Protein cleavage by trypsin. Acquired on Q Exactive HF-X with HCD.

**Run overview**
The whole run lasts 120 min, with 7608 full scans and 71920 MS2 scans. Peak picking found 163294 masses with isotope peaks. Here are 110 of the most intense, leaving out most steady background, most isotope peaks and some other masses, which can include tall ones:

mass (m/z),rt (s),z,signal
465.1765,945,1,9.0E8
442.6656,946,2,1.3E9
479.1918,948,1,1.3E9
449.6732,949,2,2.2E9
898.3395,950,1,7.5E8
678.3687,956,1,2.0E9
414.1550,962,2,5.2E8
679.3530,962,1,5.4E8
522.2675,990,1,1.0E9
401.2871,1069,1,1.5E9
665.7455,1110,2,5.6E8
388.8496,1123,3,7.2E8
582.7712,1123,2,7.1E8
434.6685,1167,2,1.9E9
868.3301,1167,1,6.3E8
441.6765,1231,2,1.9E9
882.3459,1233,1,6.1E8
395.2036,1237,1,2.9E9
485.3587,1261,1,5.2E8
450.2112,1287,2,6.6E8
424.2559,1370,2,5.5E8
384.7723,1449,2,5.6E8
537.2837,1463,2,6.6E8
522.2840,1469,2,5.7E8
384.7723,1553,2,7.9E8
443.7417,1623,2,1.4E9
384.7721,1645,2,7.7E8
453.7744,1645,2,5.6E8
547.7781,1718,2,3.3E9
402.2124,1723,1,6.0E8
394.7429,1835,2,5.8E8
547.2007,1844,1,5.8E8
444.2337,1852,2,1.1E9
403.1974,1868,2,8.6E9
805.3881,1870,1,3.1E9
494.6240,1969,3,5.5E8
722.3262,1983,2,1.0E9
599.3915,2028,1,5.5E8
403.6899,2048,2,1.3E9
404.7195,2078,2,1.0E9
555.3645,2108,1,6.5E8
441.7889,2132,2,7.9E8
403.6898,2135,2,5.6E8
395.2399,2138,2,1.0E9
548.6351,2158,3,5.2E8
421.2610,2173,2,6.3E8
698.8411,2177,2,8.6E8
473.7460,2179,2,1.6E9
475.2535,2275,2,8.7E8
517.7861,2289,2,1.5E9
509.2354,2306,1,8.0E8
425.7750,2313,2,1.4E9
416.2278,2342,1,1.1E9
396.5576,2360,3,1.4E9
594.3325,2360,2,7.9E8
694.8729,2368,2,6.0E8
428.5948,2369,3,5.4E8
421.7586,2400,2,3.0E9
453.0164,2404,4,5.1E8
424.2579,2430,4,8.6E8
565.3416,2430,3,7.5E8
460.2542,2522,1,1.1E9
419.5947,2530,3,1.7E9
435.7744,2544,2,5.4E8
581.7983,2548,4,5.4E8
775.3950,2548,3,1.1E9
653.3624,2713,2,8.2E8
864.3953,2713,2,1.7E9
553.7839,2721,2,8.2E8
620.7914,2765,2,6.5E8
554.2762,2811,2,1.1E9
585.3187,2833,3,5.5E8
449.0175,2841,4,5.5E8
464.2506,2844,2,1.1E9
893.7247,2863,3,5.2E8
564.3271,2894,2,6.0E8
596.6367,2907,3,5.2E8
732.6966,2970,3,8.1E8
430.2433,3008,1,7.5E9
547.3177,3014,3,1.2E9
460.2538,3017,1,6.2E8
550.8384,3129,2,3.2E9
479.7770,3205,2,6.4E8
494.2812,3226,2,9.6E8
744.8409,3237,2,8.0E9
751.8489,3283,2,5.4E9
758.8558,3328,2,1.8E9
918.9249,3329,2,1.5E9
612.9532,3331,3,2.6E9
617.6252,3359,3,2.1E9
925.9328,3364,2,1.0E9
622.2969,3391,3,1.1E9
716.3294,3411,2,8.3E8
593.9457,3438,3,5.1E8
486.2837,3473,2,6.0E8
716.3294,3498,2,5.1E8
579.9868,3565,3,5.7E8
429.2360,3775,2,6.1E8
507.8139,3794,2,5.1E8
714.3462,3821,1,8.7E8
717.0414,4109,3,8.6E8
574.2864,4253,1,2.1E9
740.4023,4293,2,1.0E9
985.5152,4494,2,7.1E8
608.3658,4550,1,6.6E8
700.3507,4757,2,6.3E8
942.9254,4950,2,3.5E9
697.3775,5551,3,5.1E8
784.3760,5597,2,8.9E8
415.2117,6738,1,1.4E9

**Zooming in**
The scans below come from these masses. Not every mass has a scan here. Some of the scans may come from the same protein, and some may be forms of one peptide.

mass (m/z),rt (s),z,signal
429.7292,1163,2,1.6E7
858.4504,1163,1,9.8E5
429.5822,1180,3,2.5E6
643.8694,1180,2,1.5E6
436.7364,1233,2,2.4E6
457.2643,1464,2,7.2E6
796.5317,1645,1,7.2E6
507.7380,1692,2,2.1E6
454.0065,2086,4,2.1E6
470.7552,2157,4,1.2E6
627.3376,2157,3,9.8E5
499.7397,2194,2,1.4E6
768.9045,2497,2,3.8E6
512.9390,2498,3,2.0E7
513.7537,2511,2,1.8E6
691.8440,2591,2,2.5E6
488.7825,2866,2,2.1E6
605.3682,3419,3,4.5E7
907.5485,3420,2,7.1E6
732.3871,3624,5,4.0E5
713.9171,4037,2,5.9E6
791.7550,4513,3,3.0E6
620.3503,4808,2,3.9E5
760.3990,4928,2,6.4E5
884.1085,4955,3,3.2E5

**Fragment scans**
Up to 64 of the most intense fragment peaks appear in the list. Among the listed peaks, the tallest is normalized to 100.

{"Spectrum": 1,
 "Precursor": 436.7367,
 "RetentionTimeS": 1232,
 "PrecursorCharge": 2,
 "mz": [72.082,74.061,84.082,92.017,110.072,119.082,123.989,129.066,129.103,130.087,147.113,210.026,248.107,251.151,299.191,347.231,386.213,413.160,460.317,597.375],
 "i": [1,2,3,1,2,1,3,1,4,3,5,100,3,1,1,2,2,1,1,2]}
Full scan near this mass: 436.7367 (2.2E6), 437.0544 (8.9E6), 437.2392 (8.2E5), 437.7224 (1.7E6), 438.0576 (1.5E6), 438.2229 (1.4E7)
Ion assignments: 147.113 y_1 | 347.231 y_3 | 460.317 y_4 | 597.375 y_5 | 299.191 y_5++ | 386.213 y_6++ | 413.160 b_3 | 129.103 y_1-H2O | 130.087 y_1-NH3 | 74.061 a_1 | 248.107 a_2 | 72.082 immonium V | 84.082 immonium K-NH3 | 110.072 immonium H
Sequences that fit:
#1 TC(pam)HITVK (confidence 0.90)

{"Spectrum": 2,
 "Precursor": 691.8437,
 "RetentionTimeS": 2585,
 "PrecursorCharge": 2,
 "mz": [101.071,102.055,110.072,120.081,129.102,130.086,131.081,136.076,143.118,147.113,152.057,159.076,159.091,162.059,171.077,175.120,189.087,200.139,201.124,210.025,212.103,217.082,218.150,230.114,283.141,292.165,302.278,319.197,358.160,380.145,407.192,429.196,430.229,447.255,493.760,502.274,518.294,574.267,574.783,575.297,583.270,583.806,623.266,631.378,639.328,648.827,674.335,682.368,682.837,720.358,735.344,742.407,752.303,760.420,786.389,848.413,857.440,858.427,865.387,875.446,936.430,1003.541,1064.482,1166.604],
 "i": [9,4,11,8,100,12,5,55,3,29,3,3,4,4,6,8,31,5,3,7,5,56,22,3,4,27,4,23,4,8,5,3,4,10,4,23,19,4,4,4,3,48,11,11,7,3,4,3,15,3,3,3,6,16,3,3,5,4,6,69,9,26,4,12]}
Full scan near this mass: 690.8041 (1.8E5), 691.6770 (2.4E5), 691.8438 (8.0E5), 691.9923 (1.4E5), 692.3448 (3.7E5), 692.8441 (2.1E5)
Ion assignments: 147.113 y_1 | 218.150 y_2 | 447.255 y_4 | 1166.604 y_11 | 583.806 y_11++ | 217.082 b_2 | 936.430 b_9 | 129.102 y_1-H2O | 130.086 y_1-NH3 | 200.139 y_2-H2O | 201.124 y_2-NH3 | 430.229 y_4-NH3 | 575.297 y_11-NH3++ | 189.087 a_2 | 682.837 parent-H2O++ | 101.071 immonium Q | 136.076 immonium Y
Sequences that fit:
#1 TDAVIDYASTQAK (confidence 0.25)

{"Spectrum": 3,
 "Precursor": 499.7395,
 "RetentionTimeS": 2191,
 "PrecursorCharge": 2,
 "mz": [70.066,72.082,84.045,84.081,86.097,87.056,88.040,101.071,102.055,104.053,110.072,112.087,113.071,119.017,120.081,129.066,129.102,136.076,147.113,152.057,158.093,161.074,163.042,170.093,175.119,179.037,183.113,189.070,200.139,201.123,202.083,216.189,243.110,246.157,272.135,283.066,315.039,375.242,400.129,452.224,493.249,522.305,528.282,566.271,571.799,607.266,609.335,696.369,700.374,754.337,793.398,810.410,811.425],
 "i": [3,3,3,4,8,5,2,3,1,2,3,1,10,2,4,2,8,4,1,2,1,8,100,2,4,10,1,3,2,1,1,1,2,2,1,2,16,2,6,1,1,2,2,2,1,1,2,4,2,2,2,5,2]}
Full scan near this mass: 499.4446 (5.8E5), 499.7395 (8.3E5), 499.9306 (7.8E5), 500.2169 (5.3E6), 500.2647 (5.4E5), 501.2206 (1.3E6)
Ion assignments: 175.119 y_1 | 522.305 y_4 | 609.335 y_5 | 696.369 y_6 | 810.410 y_7 | 189.070 b_2 | 158.093 y_1-NH3 | 161.074 a_2 | 72.082 immonium V | 87.056 immonium N | 104.053 immonium M | 112.087 immonium R-NH3 | 120.081 immonium F
Sequences that fit:
#1 GMNSSFTVR (confidence 0.99)

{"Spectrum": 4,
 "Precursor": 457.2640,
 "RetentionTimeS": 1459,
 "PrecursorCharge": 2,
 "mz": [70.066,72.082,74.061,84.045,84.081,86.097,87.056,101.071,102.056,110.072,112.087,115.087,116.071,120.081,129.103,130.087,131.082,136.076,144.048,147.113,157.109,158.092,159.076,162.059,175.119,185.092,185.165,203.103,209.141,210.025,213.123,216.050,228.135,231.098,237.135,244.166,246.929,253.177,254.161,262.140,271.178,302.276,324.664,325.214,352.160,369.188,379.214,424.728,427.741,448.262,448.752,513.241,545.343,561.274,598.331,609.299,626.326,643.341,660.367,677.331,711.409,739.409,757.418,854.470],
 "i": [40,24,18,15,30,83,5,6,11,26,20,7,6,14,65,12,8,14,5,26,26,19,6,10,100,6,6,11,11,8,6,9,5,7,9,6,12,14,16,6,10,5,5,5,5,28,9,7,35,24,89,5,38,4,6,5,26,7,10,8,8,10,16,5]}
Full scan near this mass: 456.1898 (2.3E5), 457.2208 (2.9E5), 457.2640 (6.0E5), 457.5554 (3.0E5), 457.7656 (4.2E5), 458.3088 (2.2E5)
Ion assignments: 175.119 y_1 | 545.343 y_5 | 660.367 y_6 | 757.418 y_7 | 379.214 y_7++ | 254.161 b_2 | 369.188 b_3 | 513.241 b_5 | 626.326 b_6 | 739.409 b_7 | 157.109 y_1-H2O | 158.092 y_1-NH3 | 271.178 y_2-NH3 | 643.341 y_6-NH3 | 237.135 b_2-NH3 | 352.160 b_3-NH3 | 609.299 b_6-NH3 | 598.331 a_6 | 448.262 parent-H2O++ | 448.752 parent-NH3++ | 70.066 immonium P | 86.097 immonium L/I | 112.087 immonium R-NH3
Sequences that fit:
#1 RPDGSLIR (confidence 0.99)

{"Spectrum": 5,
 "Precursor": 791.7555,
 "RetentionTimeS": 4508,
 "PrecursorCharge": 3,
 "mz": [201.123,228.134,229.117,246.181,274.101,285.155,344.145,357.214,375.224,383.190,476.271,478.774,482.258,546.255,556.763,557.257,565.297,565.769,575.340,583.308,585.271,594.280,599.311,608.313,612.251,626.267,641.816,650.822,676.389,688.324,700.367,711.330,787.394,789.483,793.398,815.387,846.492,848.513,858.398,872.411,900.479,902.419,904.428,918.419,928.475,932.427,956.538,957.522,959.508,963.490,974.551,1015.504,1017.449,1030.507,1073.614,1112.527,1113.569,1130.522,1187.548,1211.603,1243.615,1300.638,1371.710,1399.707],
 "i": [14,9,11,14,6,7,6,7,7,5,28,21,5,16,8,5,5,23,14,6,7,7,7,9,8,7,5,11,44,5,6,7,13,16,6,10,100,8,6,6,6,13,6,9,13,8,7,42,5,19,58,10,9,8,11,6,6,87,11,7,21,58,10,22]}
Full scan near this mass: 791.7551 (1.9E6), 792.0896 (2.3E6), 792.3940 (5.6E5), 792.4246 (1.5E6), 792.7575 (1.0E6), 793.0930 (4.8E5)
Ion assignments: 246.181 y_2 | 375.224 y_3 | 476.271 y_4 | 575.340 y_5 | 676.389 y_6 | 846.492 y_8 | 974.551 y_9 | 1073.614 y_10 | 229.117 b_2 | 344.145 b_3 | 599.311 b_5 | 815.387 b_7 | 928.475 b_8 | 1015.504 b_9 | 1130.522 b_10 | 565.769 b_10++ | 1243.615 b_11 | 1300.638 b_12 | 650.822 b_12++ | 1399.707 b_13 | 357.214 y_3-H2O | 956.538 y_9-H2O | 957.522 y_9-NH3 | 478.774 y_9-H2O++ | 711.330 b_6-NH3 | 1112.527 b_10-H2O | 556.763 b_10-H2O++ | 557.257 b_10-NH3++ | 641.816 b_12-H2O++ | 201.123 a_2 | 787.394 a_7 | 900.479 a_8 | 1371.710 a_13 | 228.134 int. VQ | 285.155 int. GVQ
Sequences that fit:
#1 LDDVRESLSDIGVQGITVTEVK (confidence 0.99)

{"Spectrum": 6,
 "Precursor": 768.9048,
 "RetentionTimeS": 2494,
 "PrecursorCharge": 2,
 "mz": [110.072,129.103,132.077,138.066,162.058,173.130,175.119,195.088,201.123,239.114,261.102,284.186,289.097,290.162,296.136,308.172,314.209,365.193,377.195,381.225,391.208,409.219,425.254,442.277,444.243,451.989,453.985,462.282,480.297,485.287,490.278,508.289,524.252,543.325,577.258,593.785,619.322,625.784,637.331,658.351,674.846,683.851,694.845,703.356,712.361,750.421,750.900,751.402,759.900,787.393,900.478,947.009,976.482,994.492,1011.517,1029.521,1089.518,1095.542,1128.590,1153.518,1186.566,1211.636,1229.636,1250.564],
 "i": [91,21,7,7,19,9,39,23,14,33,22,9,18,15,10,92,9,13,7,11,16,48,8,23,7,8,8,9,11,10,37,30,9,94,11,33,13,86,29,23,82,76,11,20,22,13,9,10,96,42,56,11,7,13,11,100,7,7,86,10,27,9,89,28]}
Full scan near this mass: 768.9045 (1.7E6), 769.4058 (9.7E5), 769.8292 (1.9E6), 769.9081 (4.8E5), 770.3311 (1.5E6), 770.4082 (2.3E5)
Ion assignments: 175.119 y_1 | 442.277 y_4 | 543.325 y_5 | 658.351 y_6 | 787.393 y_7 | 900.478 y_8 | 1029.521 y_9 | 1128.590 y_10 | 1229.636 y_11 | 683.851 y_12++ | 712.361 y_13++ | 308.172 b_3 | 409.219 b_4 | 508.289 b_5 | 637.331 b_6 | 750.421 b_7 | 994.492 b_9 | 1095.542 b_10 | 425.254 y_4-NH3 | 1011.517 y_9-H2O | 1211.636 y_11-H2O | 674.846 y_12-H2O++ | 703.356 y_13-H2O++ | 290.162 b_3-H2O | 391.208 b_4-H2O | 490.278 b_5-H2O | 619.322 b_6-H2O | 976.482 b_9-H2O | 381.225 a_4 | 480.297 a_5 | 759.900 parent-H2O++ | 173.130 int. TV-CO | 195.088 int. GH | 201.123 int. TV | 239.114 int. HT | 296.136 int. GHT | 110.072 immonium H
Sequences that fit:
#1 IGHTVELEDTPAVR (confidence 0.99)

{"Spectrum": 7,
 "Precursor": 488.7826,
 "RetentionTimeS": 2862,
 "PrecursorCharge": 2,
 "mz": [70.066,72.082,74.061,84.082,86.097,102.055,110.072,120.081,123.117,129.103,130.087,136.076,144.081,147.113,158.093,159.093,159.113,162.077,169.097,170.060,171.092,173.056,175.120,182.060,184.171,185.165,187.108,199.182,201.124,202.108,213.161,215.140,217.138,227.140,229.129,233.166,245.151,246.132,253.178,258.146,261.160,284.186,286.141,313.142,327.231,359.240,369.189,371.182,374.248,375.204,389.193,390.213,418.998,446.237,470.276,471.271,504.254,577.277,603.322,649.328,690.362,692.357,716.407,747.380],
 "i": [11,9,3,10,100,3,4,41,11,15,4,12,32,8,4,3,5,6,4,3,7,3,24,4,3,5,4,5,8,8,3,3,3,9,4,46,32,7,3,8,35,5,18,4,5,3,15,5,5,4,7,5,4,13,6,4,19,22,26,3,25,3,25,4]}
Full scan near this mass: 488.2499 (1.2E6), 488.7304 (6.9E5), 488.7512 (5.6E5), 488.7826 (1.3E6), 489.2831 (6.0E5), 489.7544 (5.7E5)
Ion assignments: 175.120 y_1 | 390.213 y_4 | 504.254 y_5 | 603.322 y_6 | 716.407 y_7 | 261.160 b_2 | 374.248 b_3 | 158.093 y_1-NH3 | 233.166 a_2 | 185.165 int. IV-CO | 213.161 int. IV | 72.082 immonium V | 86.097 immonium L/I | 120.081 immonium F
Sequences that fit:
#1 FLIVNGASR (confidence 0.98)

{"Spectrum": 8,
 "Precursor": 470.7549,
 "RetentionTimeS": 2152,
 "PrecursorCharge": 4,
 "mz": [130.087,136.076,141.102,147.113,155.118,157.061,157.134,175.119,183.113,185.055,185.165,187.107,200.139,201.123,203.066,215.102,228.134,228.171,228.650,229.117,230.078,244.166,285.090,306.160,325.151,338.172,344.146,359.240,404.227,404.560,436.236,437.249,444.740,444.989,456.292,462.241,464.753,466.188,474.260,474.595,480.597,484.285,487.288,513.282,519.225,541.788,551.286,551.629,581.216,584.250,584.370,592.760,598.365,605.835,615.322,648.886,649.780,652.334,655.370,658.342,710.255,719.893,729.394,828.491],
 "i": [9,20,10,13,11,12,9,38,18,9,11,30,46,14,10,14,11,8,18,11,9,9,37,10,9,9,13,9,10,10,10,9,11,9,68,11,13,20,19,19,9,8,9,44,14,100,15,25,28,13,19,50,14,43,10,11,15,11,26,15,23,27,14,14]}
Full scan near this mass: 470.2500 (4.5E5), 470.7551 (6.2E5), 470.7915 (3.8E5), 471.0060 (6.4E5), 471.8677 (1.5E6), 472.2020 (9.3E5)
Ion assignments: 175.119 y_1 | 464.753 y_9++ | 513.282 y_10++ | 541.788 y_11++ | 605.835 y_12++ | 404.227 y_12+++ | 655.370 y_13++ | 437.249 y_13+++ | 719.893 y_14++ | 551.629 y_16+++ | 228.134 b_2 | 325.151 b_3-H2O | 652.334 b_6-H2O | 200.139 a_2 | 344.146 int. DVE | 404.560 y_12+++ M+1
Sequences that fit:
#1 NLDVEVKGPGPGRESAVR (confidence 0.99)

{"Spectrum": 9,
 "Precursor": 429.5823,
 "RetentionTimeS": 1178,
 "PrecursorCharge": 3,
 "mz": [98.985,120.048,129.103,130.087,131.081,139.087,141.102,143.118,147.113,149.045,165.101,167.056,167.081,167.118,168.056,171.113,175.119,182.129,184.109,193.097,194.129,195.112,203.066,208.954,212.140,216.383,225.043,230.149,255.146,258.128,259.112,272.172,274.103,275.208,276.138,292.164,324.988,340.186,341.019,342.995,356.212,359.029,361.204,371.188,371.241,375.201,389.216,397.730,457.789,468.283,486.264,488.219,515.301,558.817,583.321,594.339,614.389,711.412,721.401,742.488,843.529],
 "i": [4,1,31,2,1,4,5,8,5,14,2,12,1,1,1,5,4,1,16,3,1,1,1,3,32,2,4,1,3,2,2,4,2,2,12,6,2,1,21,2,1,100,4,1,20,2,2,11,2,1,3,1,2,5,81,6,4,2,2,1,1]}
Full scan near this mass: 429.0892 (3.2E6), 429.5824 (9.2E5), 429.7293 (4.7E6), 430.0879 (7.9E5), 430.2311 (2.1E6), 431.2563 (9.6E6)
Ion assignments: 147.113 y_1 | 275.208 y_2 | 614.389 y_5 | 742.488 y_6 | 843.529 y_7 | 457.789 y_8++ | 515.301 y_9++ | 558.817 y_10++ | 594.339 y_11++ | 171.113 b_2 | 129.103 y_1-H2O | 130.087 y_1-NH3 | 143.118 a_2 | 230.149 a_3
Sequences that fit:
#1 VASDATKPEIKK (confidence 0.90)
Another precursor seems to contribute: M(ox)KPDVPR (2+, m/z 429.73): 175.119 y_1 | 272.172 y_2 | 276.138 b_2 | 371.241 y_3 | 488.219 b_4 | 583.321 y_5 | 711.412 y_6

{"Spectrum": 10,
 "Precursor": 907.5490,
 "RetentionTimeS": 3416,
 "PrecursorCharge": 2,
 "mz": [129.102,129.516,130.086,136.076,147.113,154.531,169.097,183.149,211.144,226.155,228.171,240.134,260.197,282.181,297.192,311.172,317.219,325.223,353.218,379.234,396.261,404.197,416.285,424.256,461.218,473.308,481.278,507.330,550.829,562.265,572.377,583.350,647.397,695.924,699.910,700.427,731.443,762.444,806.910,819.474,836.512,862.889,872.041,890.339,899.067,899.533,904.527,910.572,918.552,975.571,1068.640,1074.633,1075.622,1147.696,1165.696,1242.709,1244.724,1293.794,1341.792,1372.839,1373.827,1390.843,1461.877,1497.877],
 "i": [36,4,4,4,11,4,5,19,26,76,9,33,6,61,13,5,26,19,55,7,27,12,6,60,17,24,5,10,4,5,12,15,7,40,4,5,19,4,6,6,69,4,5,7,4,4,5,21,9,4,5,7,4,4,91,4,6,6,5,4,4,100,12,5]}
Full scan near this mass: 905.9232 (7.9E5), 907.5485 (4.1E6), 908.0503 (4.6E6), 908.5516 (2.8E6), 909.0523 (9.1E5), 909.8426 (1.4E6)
Ion assignments: 147.113 y_1 | 260.197 y_2 | 317.219 y_3 | 416.285 y_4 | 473.308 y_5 | 572.377 y_6 | 910.572 y_9 | 1068.640 y_11 | 1165.696 y_12 | 583.350 y_12++ | 1293.794 y_13 | 647.397 y_13++ | 1390.843 y_14 | 695.924 y_14++ | 1461.877 y_15 | 731.443 y_15++ | 836.512 y_17++ | 240.134 b_3 | 353.218 b_4 | 424.256 b_5 | 904.527 b_10 | 1341.792 b_14 | 699.910 b_15++ | 1497.877 b_16 | 129.102 y_1-H2O | 130.086 y_1-NH3 | 1372.839 y_14-H2O | 1373.827 y_14-NH3 | 325.223 a_4 | 396.261 a_5 | 169.097 int. AP | 183.149 int. PL-CO | 211.144 int. PL | 226.155 int. PK | 282.181 int. APL | 297.192 int. APK | 379.234 int. PLAP | 481.278 int. PKPGT | 507.330 int. PLAPK
Sequences that fit:
#1 AAPLAPKPGTPLQVGVGLK (confidence 0.99)

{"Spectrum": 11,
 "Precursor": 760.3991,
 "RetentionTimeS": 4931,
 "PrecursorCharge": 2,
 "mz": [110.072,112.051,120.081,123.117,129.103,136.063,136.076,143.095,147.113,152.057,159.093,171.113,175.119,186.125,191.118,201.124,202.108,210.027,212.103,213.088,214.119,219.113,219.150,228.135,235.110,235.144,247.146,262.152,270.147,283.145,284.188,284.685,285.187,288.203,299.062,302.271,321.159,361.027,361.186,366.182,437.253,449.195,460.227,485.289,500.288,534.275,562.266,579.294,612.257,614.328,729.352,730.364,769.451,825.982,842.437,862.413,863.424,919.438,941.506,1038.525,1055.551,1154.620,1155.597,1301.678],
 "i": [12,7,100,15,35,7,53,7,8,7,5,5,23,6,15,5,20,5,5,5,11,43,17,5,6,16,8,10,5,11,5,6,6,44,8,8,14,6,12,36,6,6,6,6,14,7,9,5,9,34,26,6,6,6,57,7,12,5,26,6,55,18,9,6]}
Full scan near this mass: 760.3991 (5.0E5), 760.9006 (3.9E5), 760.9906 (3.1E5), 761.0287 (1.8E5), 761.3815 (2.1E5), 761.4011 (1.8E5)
Ion assignments: 175.119 y_1 | 288.203 y_2 | 500.288 y_4 | 614.328 y_5 | 729.352 y_6 | 842.437 y_7 | 941.506 y_8 | 1055.551 y_9 | 1154.620 y_10 | 1301.678 y_11 | 219.113 b_2 | 366.182 b_3 | 579.294 b_5 | 1038.525 y_9-NH3 | 562.266 b_5-NH3 | 191.118 a_2 | 186.125 int. VN-CO | 212.103 int. NP | 213.088 int. PD | 214.119 int. VN | 219.150 int. FV-CO | 247.146 int. FV | 361.186 int. FVN | 120.081 immonium F
Sequences that fit:
#1 FAFVNVLDNPDIR (confidence 0.99)

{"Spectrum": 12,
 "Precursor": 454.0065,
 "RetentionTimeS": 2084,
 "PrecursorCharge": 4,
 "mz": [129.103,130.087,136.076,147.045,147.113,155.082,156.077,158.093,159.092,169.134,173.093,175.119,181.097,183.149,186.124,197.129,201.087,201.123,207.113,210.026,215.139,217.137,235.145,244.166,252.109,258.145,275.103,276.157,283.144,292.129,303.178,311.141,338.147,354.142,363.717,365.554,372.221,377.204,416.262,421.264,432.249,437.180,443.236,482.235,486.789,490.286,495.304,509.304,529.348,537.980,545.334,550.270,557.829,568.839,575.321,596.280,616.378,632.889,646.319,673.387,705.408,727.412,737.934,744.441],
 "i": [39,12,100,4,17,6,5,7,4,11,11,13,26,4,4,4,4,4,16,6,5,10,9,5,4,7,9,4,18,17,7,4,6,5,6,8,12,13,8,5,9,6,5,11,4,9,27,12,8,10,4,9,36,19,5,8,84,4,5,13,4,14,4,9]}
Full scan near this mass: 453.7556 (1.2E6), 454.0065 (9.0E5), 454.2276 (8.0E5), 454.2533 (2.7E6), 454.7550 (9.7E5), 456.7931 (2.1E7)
Ion assignments: 147.113 y_1 | 276.157 y_2 | 377.204 y_3 | 490.286 y_4 | 737.934 y_12++ | 537.980 y_13+++ | 201.087 b_2 | 338.147 b_3 | 129.103 y_1-H2O | 130.087 y_1-NH3 | 258.145 y_2-H2O | 173.093 a_2 | 136.076 immonium Y
Sequences that fit:
#1 AEHYDVIRKPIITEK via the M+1 peak (confidence 0.85)

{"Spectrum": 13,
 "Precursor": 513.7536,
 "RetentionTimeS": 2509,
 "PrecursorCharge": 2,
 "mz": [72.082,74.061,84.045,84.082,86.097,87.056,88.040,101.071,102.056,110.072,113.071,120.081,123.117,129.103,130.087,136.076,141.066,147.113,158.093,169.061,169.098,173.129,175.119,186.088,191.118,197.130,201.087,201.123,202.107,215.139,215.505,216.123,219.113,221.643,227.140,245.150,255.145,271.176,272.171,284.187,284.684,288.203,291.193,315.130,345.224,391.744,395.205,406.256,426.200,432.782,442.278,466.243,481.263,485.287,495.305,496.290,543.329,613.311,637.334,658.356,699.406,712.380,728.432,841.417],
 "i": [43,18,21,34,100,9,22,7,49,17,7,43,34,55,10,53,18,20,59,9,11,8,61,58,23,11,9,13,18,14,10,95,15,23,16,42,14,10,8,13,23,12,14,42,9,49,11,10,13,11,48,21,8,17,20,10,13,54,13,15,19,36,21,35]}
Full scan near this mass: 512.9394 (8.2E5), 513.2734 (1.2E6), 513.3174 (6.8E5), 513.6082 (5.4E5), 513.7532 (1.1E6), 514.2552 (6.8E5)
Ion assignments: 175.119 y_1 | 395.205 y_3 | 466.243 y_4 | 613.311 y_5 | 712.380 y_6 | 841.417 y_7 | 186.088 b_2 | 315.130 b_3 | 169.061 b_2-NH3 | 87.056 a_1 | 158.093 a_2 | 72.082 immonium V | 84.045 immonium E-H2O | 102.056 immonium E | 120.081 immonium F | 136.076 immonium Y
Sequences that fit:
#1 NAEVFAGYR (confidence 0.99)
Another precursor seems to contribute: IGHTVELEDTPAVR (3+, m/z 512.94): 345.224 y_3 | 442.278 y_4 | 543.329 y_5 | 637.334 b_6 | 658.356 y_6

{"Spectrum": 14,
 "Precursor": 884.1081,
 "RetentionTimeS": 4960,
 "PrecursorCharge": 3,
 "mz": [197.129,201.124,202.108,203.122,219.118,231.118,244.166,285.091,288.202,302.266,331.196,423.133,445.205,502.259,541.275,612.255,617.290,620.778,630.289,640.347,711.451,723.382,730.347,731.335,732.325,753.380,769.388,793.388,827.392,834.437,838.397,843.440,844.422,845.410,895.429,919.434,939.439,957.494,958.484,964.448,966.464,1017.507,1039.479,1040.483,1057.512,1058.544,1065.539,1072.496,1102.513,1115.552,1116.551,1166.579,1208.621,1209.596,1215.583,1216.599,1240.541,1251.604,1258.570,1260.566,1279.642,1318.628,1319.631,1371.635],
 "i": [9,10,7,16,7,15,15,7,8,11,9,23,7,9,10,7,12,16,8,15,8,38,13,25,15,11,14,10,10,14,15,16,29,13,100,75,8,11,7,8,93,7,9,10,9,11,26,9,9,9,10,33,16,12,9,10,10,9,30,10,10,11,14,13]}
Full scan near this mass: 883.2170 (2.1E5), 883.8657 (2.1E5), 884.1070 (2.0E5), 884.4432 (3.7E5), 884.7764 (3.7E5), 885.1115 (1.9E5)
Ion assignments: 288.202 y_2 | 723.382 y_6 | 838.397 y_7 | 895.429 y_8 | 966.464 y_9 | 1065.539 y_10 | 1166.579 y_11 | 1279.642 y_12 | 541.275 b_5 | 640.347 b_6 | 769.388 b_7 | 1057.512 b_11 | 1258.570 b_14 | 1371.635 b_15 | 1039.479 b_11-H2O | 1240.541 b_14-H2O | 201.124 int. TV | 1040.483 b_11-H2O M+1
Sequences that fit:
#1 WPSAVVEGGSSGSGLLTVAGDGSYQLR (confidence 0.98)

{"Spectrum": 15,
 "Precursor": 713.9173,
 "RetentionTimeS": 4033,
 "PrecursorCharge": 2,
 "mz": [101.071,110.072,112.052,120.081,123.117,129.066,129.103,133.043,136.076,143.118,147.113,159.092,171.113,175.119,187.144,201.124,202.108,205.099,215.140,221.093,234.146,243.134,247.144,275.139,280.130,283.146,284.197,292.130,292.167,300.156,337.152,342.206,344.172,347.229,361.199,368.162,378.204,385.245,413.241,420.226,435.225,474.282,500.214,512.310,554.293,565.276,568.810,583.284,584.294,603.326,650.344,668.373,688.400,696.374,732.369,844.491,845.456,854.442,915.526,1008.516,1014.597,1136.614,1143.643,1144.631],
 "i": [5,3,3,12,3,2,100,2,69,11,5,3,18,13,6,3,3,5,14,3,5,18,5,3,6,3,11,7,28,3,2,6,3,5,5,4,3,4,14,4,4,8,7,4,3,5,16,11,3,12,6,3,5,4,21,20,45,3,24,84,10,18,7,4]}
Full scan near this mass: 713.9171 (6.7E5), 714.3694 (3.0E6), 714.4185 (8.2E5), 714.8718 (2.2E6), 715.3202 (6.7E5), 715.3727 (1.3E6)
Ion assignments: 147.113 y_1 | 234.146 y_2 | 347.229 y_3 | 688.400 y_6 | 844.491 y_8 | 915.526 y_9 | 1014.597 y_10 | 1143.643 y_11 | 171.113 b_2 | 284.197 b_3 | 413.241 b_4 | 512.310 b_5 | 129.103 y_1-H2O | 143.118 a_2 | 385.245 a_4 | 101.071 immonium Q
Sequences that fit:
#1 AVLEVAGVQNVLSK (confidence 0.99)
Another precursor seems to contribute: GAYKYLEELWR (2+, m/z 714.37): 129.066 b_2 | 175.119 y_1 | 292.130 b_3 | 361.199 y_2 | 420.226 b_4 | 474.282 y_3 | 603.326 y_4 | 696.374 b_6 | 732.369 y_5 | 845.456 y_6 | 1008.516 y_7 | 1136.614 y_8

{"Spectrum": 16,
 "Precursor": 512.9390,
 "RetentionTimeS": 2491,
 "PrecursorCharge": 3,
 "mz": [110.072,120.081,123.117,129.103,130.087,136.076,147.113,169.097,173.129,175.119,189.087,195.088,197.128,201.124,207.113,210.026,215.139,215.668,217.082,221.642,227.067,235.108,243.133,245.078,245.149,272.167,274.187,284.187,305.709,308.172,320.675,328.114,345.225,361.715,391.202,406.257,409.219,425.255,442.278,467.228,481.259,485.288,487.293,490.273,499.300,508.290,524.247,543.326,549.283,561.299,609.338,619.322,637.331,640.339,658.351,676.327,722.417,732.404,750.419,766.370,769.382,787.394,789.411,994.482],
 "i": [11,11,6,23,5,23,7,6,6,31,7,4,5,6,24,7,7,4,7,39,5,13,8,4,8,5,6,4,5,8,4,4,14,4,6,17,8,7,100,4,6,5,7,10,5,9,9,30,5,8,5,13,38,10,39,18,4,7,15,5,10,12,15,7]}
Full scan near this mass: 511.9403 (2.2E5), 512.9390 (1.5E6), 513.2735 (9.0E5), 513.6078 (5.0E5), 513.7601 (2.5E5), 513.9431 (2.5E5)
The same neutral mass as scan 6, in a different charge state and at about the same time. The peaks in common include that scan's b_6, b_7, b_9, y_1, y_4, y_5, y_6 and y_7.
Ion assignments: 175.119 y_1 | 274.187 y_2 | 345.225 y_3 | 442.278 y_4 | 221.642 y_4++ | 543.326 y_5 | 272.167 y_5++ | 658.351 y_6 | 787.394 y_7 | 308.172 b_3 | 409.219 b_4 | 508.290 b_5 | 637.331 b_6 | 750.419 b_7 | 994.482 b_9 | 425.255 y_4-NH3 | 640.339 y_6-H2O | 320.675 y_6-H2O++ | 769.382 y_7-H2O | 490.273 b_5-H2O | 619.322 b_6-H2O | 732.404 b_7-H2O | 609.338 a_6 | 722.417 a_7 | 169.097 int. PA | 173.129 int. TV-CO | 189.087 int. DT-CO | 195.088 int. GH | 201.124 int. TV | 215.139 int. EL-CO | 217.082 int. DT | 227.067 int. ED-H2O | 243.133 int. EL | 245.078 int. ED | 467.228 int. HTVE | 110.072 immonium H
Sequences that fit:
#1 IGHTVELEDTPAVR (confidence 0.99)

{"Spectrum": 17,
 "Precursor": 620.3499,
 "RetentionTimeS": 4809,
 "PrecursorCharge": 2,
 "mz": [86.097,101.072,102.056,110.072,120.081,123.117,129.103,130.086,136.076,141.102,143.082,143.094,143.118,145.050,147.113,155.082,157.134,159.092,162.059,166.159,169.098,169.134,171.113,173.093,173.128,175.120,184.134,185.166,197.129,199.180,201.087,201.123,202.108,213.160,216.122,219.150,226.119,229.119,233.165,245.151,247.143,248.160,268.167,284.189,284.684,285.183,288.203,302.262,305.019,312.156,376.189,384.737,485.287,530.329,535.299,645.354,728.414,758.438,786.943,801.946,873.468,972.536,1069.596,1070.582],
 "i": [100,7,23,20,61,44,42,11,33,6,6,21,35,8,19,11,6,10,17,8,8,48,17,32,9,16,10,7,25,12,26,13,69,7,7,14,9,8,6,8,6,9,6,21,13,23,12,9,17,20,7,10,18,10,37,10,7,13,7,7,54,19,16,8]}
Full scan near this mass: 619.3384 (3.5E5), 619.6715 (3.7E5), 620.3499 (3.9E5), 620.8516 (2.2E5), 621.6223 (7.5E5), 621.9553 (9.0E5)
Ion assignments: 175.120 y_1 | 288.203 y_2 | 530.329 y_4 | 645.354 y_5 | 758.438 y_6 | 873.468 y_7 | 972.536 y_8 | 1069.596 y_9 | 535.299 y_9++ | 171.113 b_2 | 268.167 b_3 | 143.118 a_2 | 312.156 int. PVD | 86.097 immonium L/I | 102.056 immonium E
Sequences that fit:
#1 GLPVDLDLELR (confidence 0.99)

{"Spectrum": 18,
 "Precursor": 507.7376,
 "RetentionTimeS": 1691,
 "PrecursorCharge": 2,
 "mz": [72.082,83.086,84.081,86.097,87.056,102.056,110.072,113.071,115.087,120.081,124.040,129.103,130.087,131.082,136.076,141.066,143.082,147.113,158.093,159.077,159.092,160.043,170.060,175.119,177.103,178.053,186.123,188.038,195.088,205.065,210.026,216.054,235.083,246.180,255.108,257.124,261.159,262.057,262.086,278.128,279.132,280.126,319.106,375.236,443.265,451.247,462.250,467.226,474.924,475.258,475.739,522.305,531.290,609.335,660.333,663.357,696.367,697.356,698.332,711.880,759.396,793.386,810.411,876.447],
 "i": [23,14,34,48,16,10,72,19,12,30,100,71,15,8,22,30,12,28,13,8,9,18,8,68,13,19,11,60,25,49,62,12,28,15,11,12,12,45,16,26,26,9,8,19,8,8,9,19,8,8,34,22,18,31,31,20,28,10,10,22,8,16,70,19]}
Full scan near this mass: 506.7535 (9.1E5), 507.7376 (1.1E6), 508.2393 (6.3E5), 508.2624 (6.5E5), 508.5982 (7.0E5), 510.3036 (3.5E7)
Compared with scan 3, the neutral mass is about 16.00 Da heavier. The peaks in common include scan 3's y_1, y_4, y_5, y_6 and y_7. Shifted by that mass: that scan's b_2 to 205.065.
Ion assignments: 175.119 y_1 | 375.236 y_3 | 522.305 y_4 | 609.335 y_5 | 696.367 y_6 | 810.411 y_7 | 205.065 b_2 | 319.106 b_3 | 158.093 y_1-NH3 | 793.386 y_7-NH3 | 141.066 b_2-CH4SO | 255.108 b_3-CH4SO | 475.739 parent-CH4SO++ | 72.082 immonium V | 87.056 immonium N | 120.081 immonium F
Sequences that fit:
#1 GM(ox)NSSFTVR (confidence 0.99)

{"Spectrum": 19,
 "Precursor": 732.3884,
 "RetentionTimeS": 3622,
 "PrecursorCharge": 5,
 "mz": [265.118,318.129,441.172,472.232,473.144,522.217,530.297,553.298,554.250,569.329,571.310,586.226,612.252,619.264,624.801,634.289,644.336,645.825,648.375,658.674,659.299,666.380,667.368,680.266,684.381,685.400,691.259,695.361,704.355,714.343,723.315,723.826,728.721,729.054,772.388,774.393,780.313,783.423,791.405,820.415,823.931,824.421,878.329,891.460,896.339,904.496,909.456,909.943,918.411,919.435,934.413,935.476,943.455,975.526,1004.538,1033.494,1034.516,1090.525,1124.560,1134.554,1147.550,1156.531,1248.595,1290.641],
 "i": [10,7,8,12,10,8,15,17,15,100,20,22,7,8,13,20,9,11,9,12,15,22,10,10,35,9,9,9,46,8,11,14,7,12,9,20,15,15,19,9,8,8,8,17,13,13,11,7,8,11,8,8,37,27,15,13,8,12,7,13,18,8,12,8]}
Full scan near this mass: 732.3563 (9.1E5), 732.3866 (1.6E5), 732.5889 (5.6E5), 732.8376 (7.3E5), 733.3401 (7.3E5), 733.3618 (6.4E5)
Ion assignments: 530.297 y_5 | 644.336 y_6 | 791.405 y_7 | 904.496 y_8 | 975.526 y_9 | 935.476 b_8 | 658.674 b_19+++ | 728.721 b_21+++ | 729.054 b_21+++ M+1
Sequences that fit:
#1 HTKPNPM(ox)LGTPGGIVEKEAPIQASNVAIFNPQTGK (confidence 0.60)
Another precursor seems to contribute: SETGFC(cam)VDPPDLK (2+, m/z 732.84): 318.129 b_3 | 522.217 b_5 | 569.329 y_5 | 783.423 y_7 | 943.455 y_8 | 1090.525 y_9 | 1147.550 y_10 | 1248.595 y_11

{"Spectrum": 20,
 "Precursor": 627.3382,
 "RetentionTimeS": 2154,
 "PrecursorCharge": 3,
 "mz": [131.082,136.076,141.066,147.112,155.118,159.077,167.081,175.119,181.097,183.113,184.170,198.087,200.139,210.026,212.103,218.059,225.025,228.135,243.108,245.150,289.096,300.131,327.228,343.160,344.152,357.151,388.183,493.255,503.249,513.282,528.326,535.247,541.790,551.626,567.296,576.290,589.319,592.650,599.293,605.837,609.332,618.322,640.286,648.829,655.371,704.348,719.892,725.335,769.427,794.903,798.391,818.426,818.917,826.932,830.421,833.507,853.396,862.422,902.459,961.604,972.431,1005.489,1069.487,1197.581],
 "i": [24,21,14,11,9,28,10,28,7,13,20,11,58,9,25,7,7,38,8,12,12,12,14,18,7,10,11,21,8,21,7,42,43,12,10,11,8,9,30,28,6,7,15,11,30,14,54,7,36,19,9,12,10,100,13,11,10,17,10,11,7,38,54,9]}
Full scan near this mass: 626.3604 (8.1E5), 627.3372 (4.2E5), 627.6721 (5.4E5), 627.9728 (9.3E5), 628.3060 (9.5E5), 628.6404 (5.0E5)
Same neutral mass as scan 8, in a different charge state and at about the same time. Recurring here: scan 8's b_2, y_1, y_10++, y_11++, y_12++, y_13++, y_14++ and y_16+++.
Ion assignments: 175.119 y_1 | 513.282 y_10++ | 541.790 y_11++ | 605.837 y_12++ | 655.371 y_13++ | 719.892 y_14++ | 769.427 y_15++ | 826.932 y_16++ | 551.626 y_16+++ | 228.135 b_2 | 343.160 b_3 | 818.426 y_16-NH3++ | 794.903 b_16-H2O++ | 200.139 a_2 | 212.103 int. GPG
Sequences that fit:
#1 NLDVEVKGPGPGRESAVR (confidence 0.90)
Another precursor seems to contribute: ASAGGNQVKPGFQM(ox)GGGFR (3+, m/z 627.97): 159.077 b_2 | 493.255 y_5 | 640.286 y_6 | 972.431 y_9 | 1069.487 y_10 | 1197.581 y_11

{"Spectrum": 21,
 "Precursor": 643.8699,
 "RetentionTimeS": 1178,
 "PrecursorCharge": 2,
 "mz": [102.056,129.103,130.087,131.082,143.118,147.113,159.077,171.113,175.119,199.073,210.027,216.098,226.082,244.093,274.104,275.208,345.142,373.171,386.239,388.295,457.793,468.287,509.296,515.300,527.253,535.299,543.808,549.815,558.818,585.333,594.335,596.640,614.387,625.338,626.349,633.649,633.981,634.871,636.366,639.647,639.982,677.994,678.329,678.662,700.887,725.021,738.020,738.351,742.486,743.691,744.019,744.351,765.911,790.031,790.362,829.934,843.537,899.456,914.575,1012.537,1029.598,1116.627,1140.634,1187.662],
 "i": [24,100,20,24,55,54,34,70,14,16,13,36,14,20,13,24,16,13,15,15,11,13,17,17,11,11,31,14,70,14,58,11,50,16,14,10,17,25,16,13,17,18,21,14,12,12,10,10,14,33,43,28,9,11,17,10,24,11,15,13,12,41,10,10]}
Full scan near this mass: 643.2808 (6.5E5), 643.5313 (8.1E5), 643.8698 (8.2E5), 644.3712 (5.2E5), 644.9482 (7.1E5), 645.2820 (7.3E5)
The same neutral mass as scan 9, in a different charge state and at about the same time. Shared peaks include scan 9's y_2, y_5, y_6, y_7, y_8++, y_9++, y_10++ and y_11++.
Ion assignments: 147.113 y_1 | 275.208 y_2 | 388.295 y_3 | 614.387 y_5 | 742.486 y_6 | 843.537 y_7 | 914.575 y_8 | 457.793 y_8++ | 1029.598 y_9 | 515.300 y_9++ | 1116.627 y_10 | 558.818 y_10++ | 1187.662 y_11 | 594.335 y_11++ | 171.113 b_2 | 373.171 b_4 | 899.456 b_9 | 1012.537 b_10 | 1140.634 b_11 | 129.103 y_1-H2O | 130.087 y_1-NH3 | 549.815 y_10-H2O++ | 585.333 y_11-H2O++ | 527.253 b_6-H2O | 143.118 a_2 | 634.871 parent-H2O++ | 131.082 int. AS-CO | 159.077 int. AS | 274.104 int. ASD | 345.142 int. ASDA | 102.056 immonium E
Sequences that fit:
#1 VASDATKPEIKK (confidence 0.99)

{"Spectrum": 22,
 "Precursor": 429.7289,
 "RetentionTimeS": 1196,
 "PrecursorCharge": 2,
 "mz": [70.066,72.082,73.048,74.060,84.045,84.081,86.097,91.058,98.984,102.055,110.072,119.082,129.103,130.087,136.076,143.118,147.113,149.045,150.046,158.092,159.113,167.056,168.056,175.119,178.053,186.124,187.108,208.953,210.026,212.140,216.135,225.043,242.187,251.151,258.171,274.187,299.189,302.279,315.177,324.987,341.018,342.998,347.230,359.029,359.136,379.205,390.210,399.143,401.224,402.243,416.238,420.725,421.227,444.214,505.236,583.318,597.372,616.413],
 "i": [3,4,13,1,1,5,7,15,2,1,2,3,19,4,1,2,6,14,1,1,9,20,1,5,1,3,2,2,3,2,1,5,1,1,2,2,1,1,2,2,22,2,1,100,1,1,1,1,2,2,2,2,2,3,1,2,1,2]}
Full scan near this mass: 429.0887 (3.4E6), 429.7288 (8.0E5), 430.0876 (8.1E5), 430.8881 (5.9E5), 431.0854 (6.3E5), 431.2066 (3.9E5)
Relative to scan 1, the neutral mass is about 14.02 Da lighter. The peaks in common include that scan's y_1, y_3, y_5 and y_5++. Moved by the same mass, divided by the ion's charge: scan 1's b_3 to 399.143, y_6++ to 379.205.
Ion assignments: 147.113 y_1 | 347.230 y_3 | 597.372 y_5 | 299.189 y_5++ | 379.205 y_6++ | 399.143 b_3 | 129.103 y_1-H2O | 130.087 y_1-NH3 | 74.060 a_1 | 420.725 parent-H2O++ | 72.082 immonium V | 84.081 immonium K-NH3 | 86.097 immonium L/I | 110.072 immonium H | 421.227 parent-H2O++ M+1
Sequences that fit:
#1 TC(cam)HITVK (confidence 0.90)

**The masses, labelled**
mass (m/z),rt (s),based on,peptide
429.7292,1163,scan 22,TC(cam)HITVK
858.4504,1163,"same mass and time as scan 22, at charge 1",TC(cam)HITVK
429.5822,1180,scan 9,VASDATKPEIKK
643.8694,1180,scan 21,VASDATKPEIKK
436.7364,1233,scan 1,TC(pam)HITVK
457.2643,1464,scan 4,RPDGSLIR
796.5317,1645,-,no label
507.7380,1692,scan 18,GM(ox)NSSFTVR
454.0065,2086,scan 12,AEHYDVIRKPIITEK via the M+1 peak
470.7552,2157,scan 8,NLDVEVKGPGPGRESAVR
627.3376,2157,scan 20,NLDVEVKGPGPGRESAVR
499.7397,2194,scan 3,GMNSSFTVR
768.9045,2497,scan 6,IGHTVELEDTPAVR
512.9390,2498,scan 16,IGHTVELEDTPAVR
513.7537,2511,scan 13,NAEVFAGYR
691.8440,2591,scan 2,TDAVIDYASTQAK (only a guess)
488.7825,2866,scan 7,FLIVNGASR
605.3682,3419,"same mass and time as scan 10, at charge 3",AAPLAPKPGTPLQVGVGLK
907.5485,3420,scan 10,AAPLAPKPGTPLQVGVGLK
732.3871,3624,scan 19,HTKPNPM(ox)LGTPGGIVEKEAPIQASNVAIFNPQTGK (uncertain)
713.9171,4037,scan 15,AVLEVAGVQNVLSK
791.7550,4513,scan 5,LDDVRESLSDIGVQGITVTEVK
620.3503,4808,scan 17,GLPVDLDLELR
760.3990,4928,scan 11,FAFVNVLDNPDIR
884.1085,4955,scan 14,WPSAVVEGGSSGSGLLTVAGDGSYQLR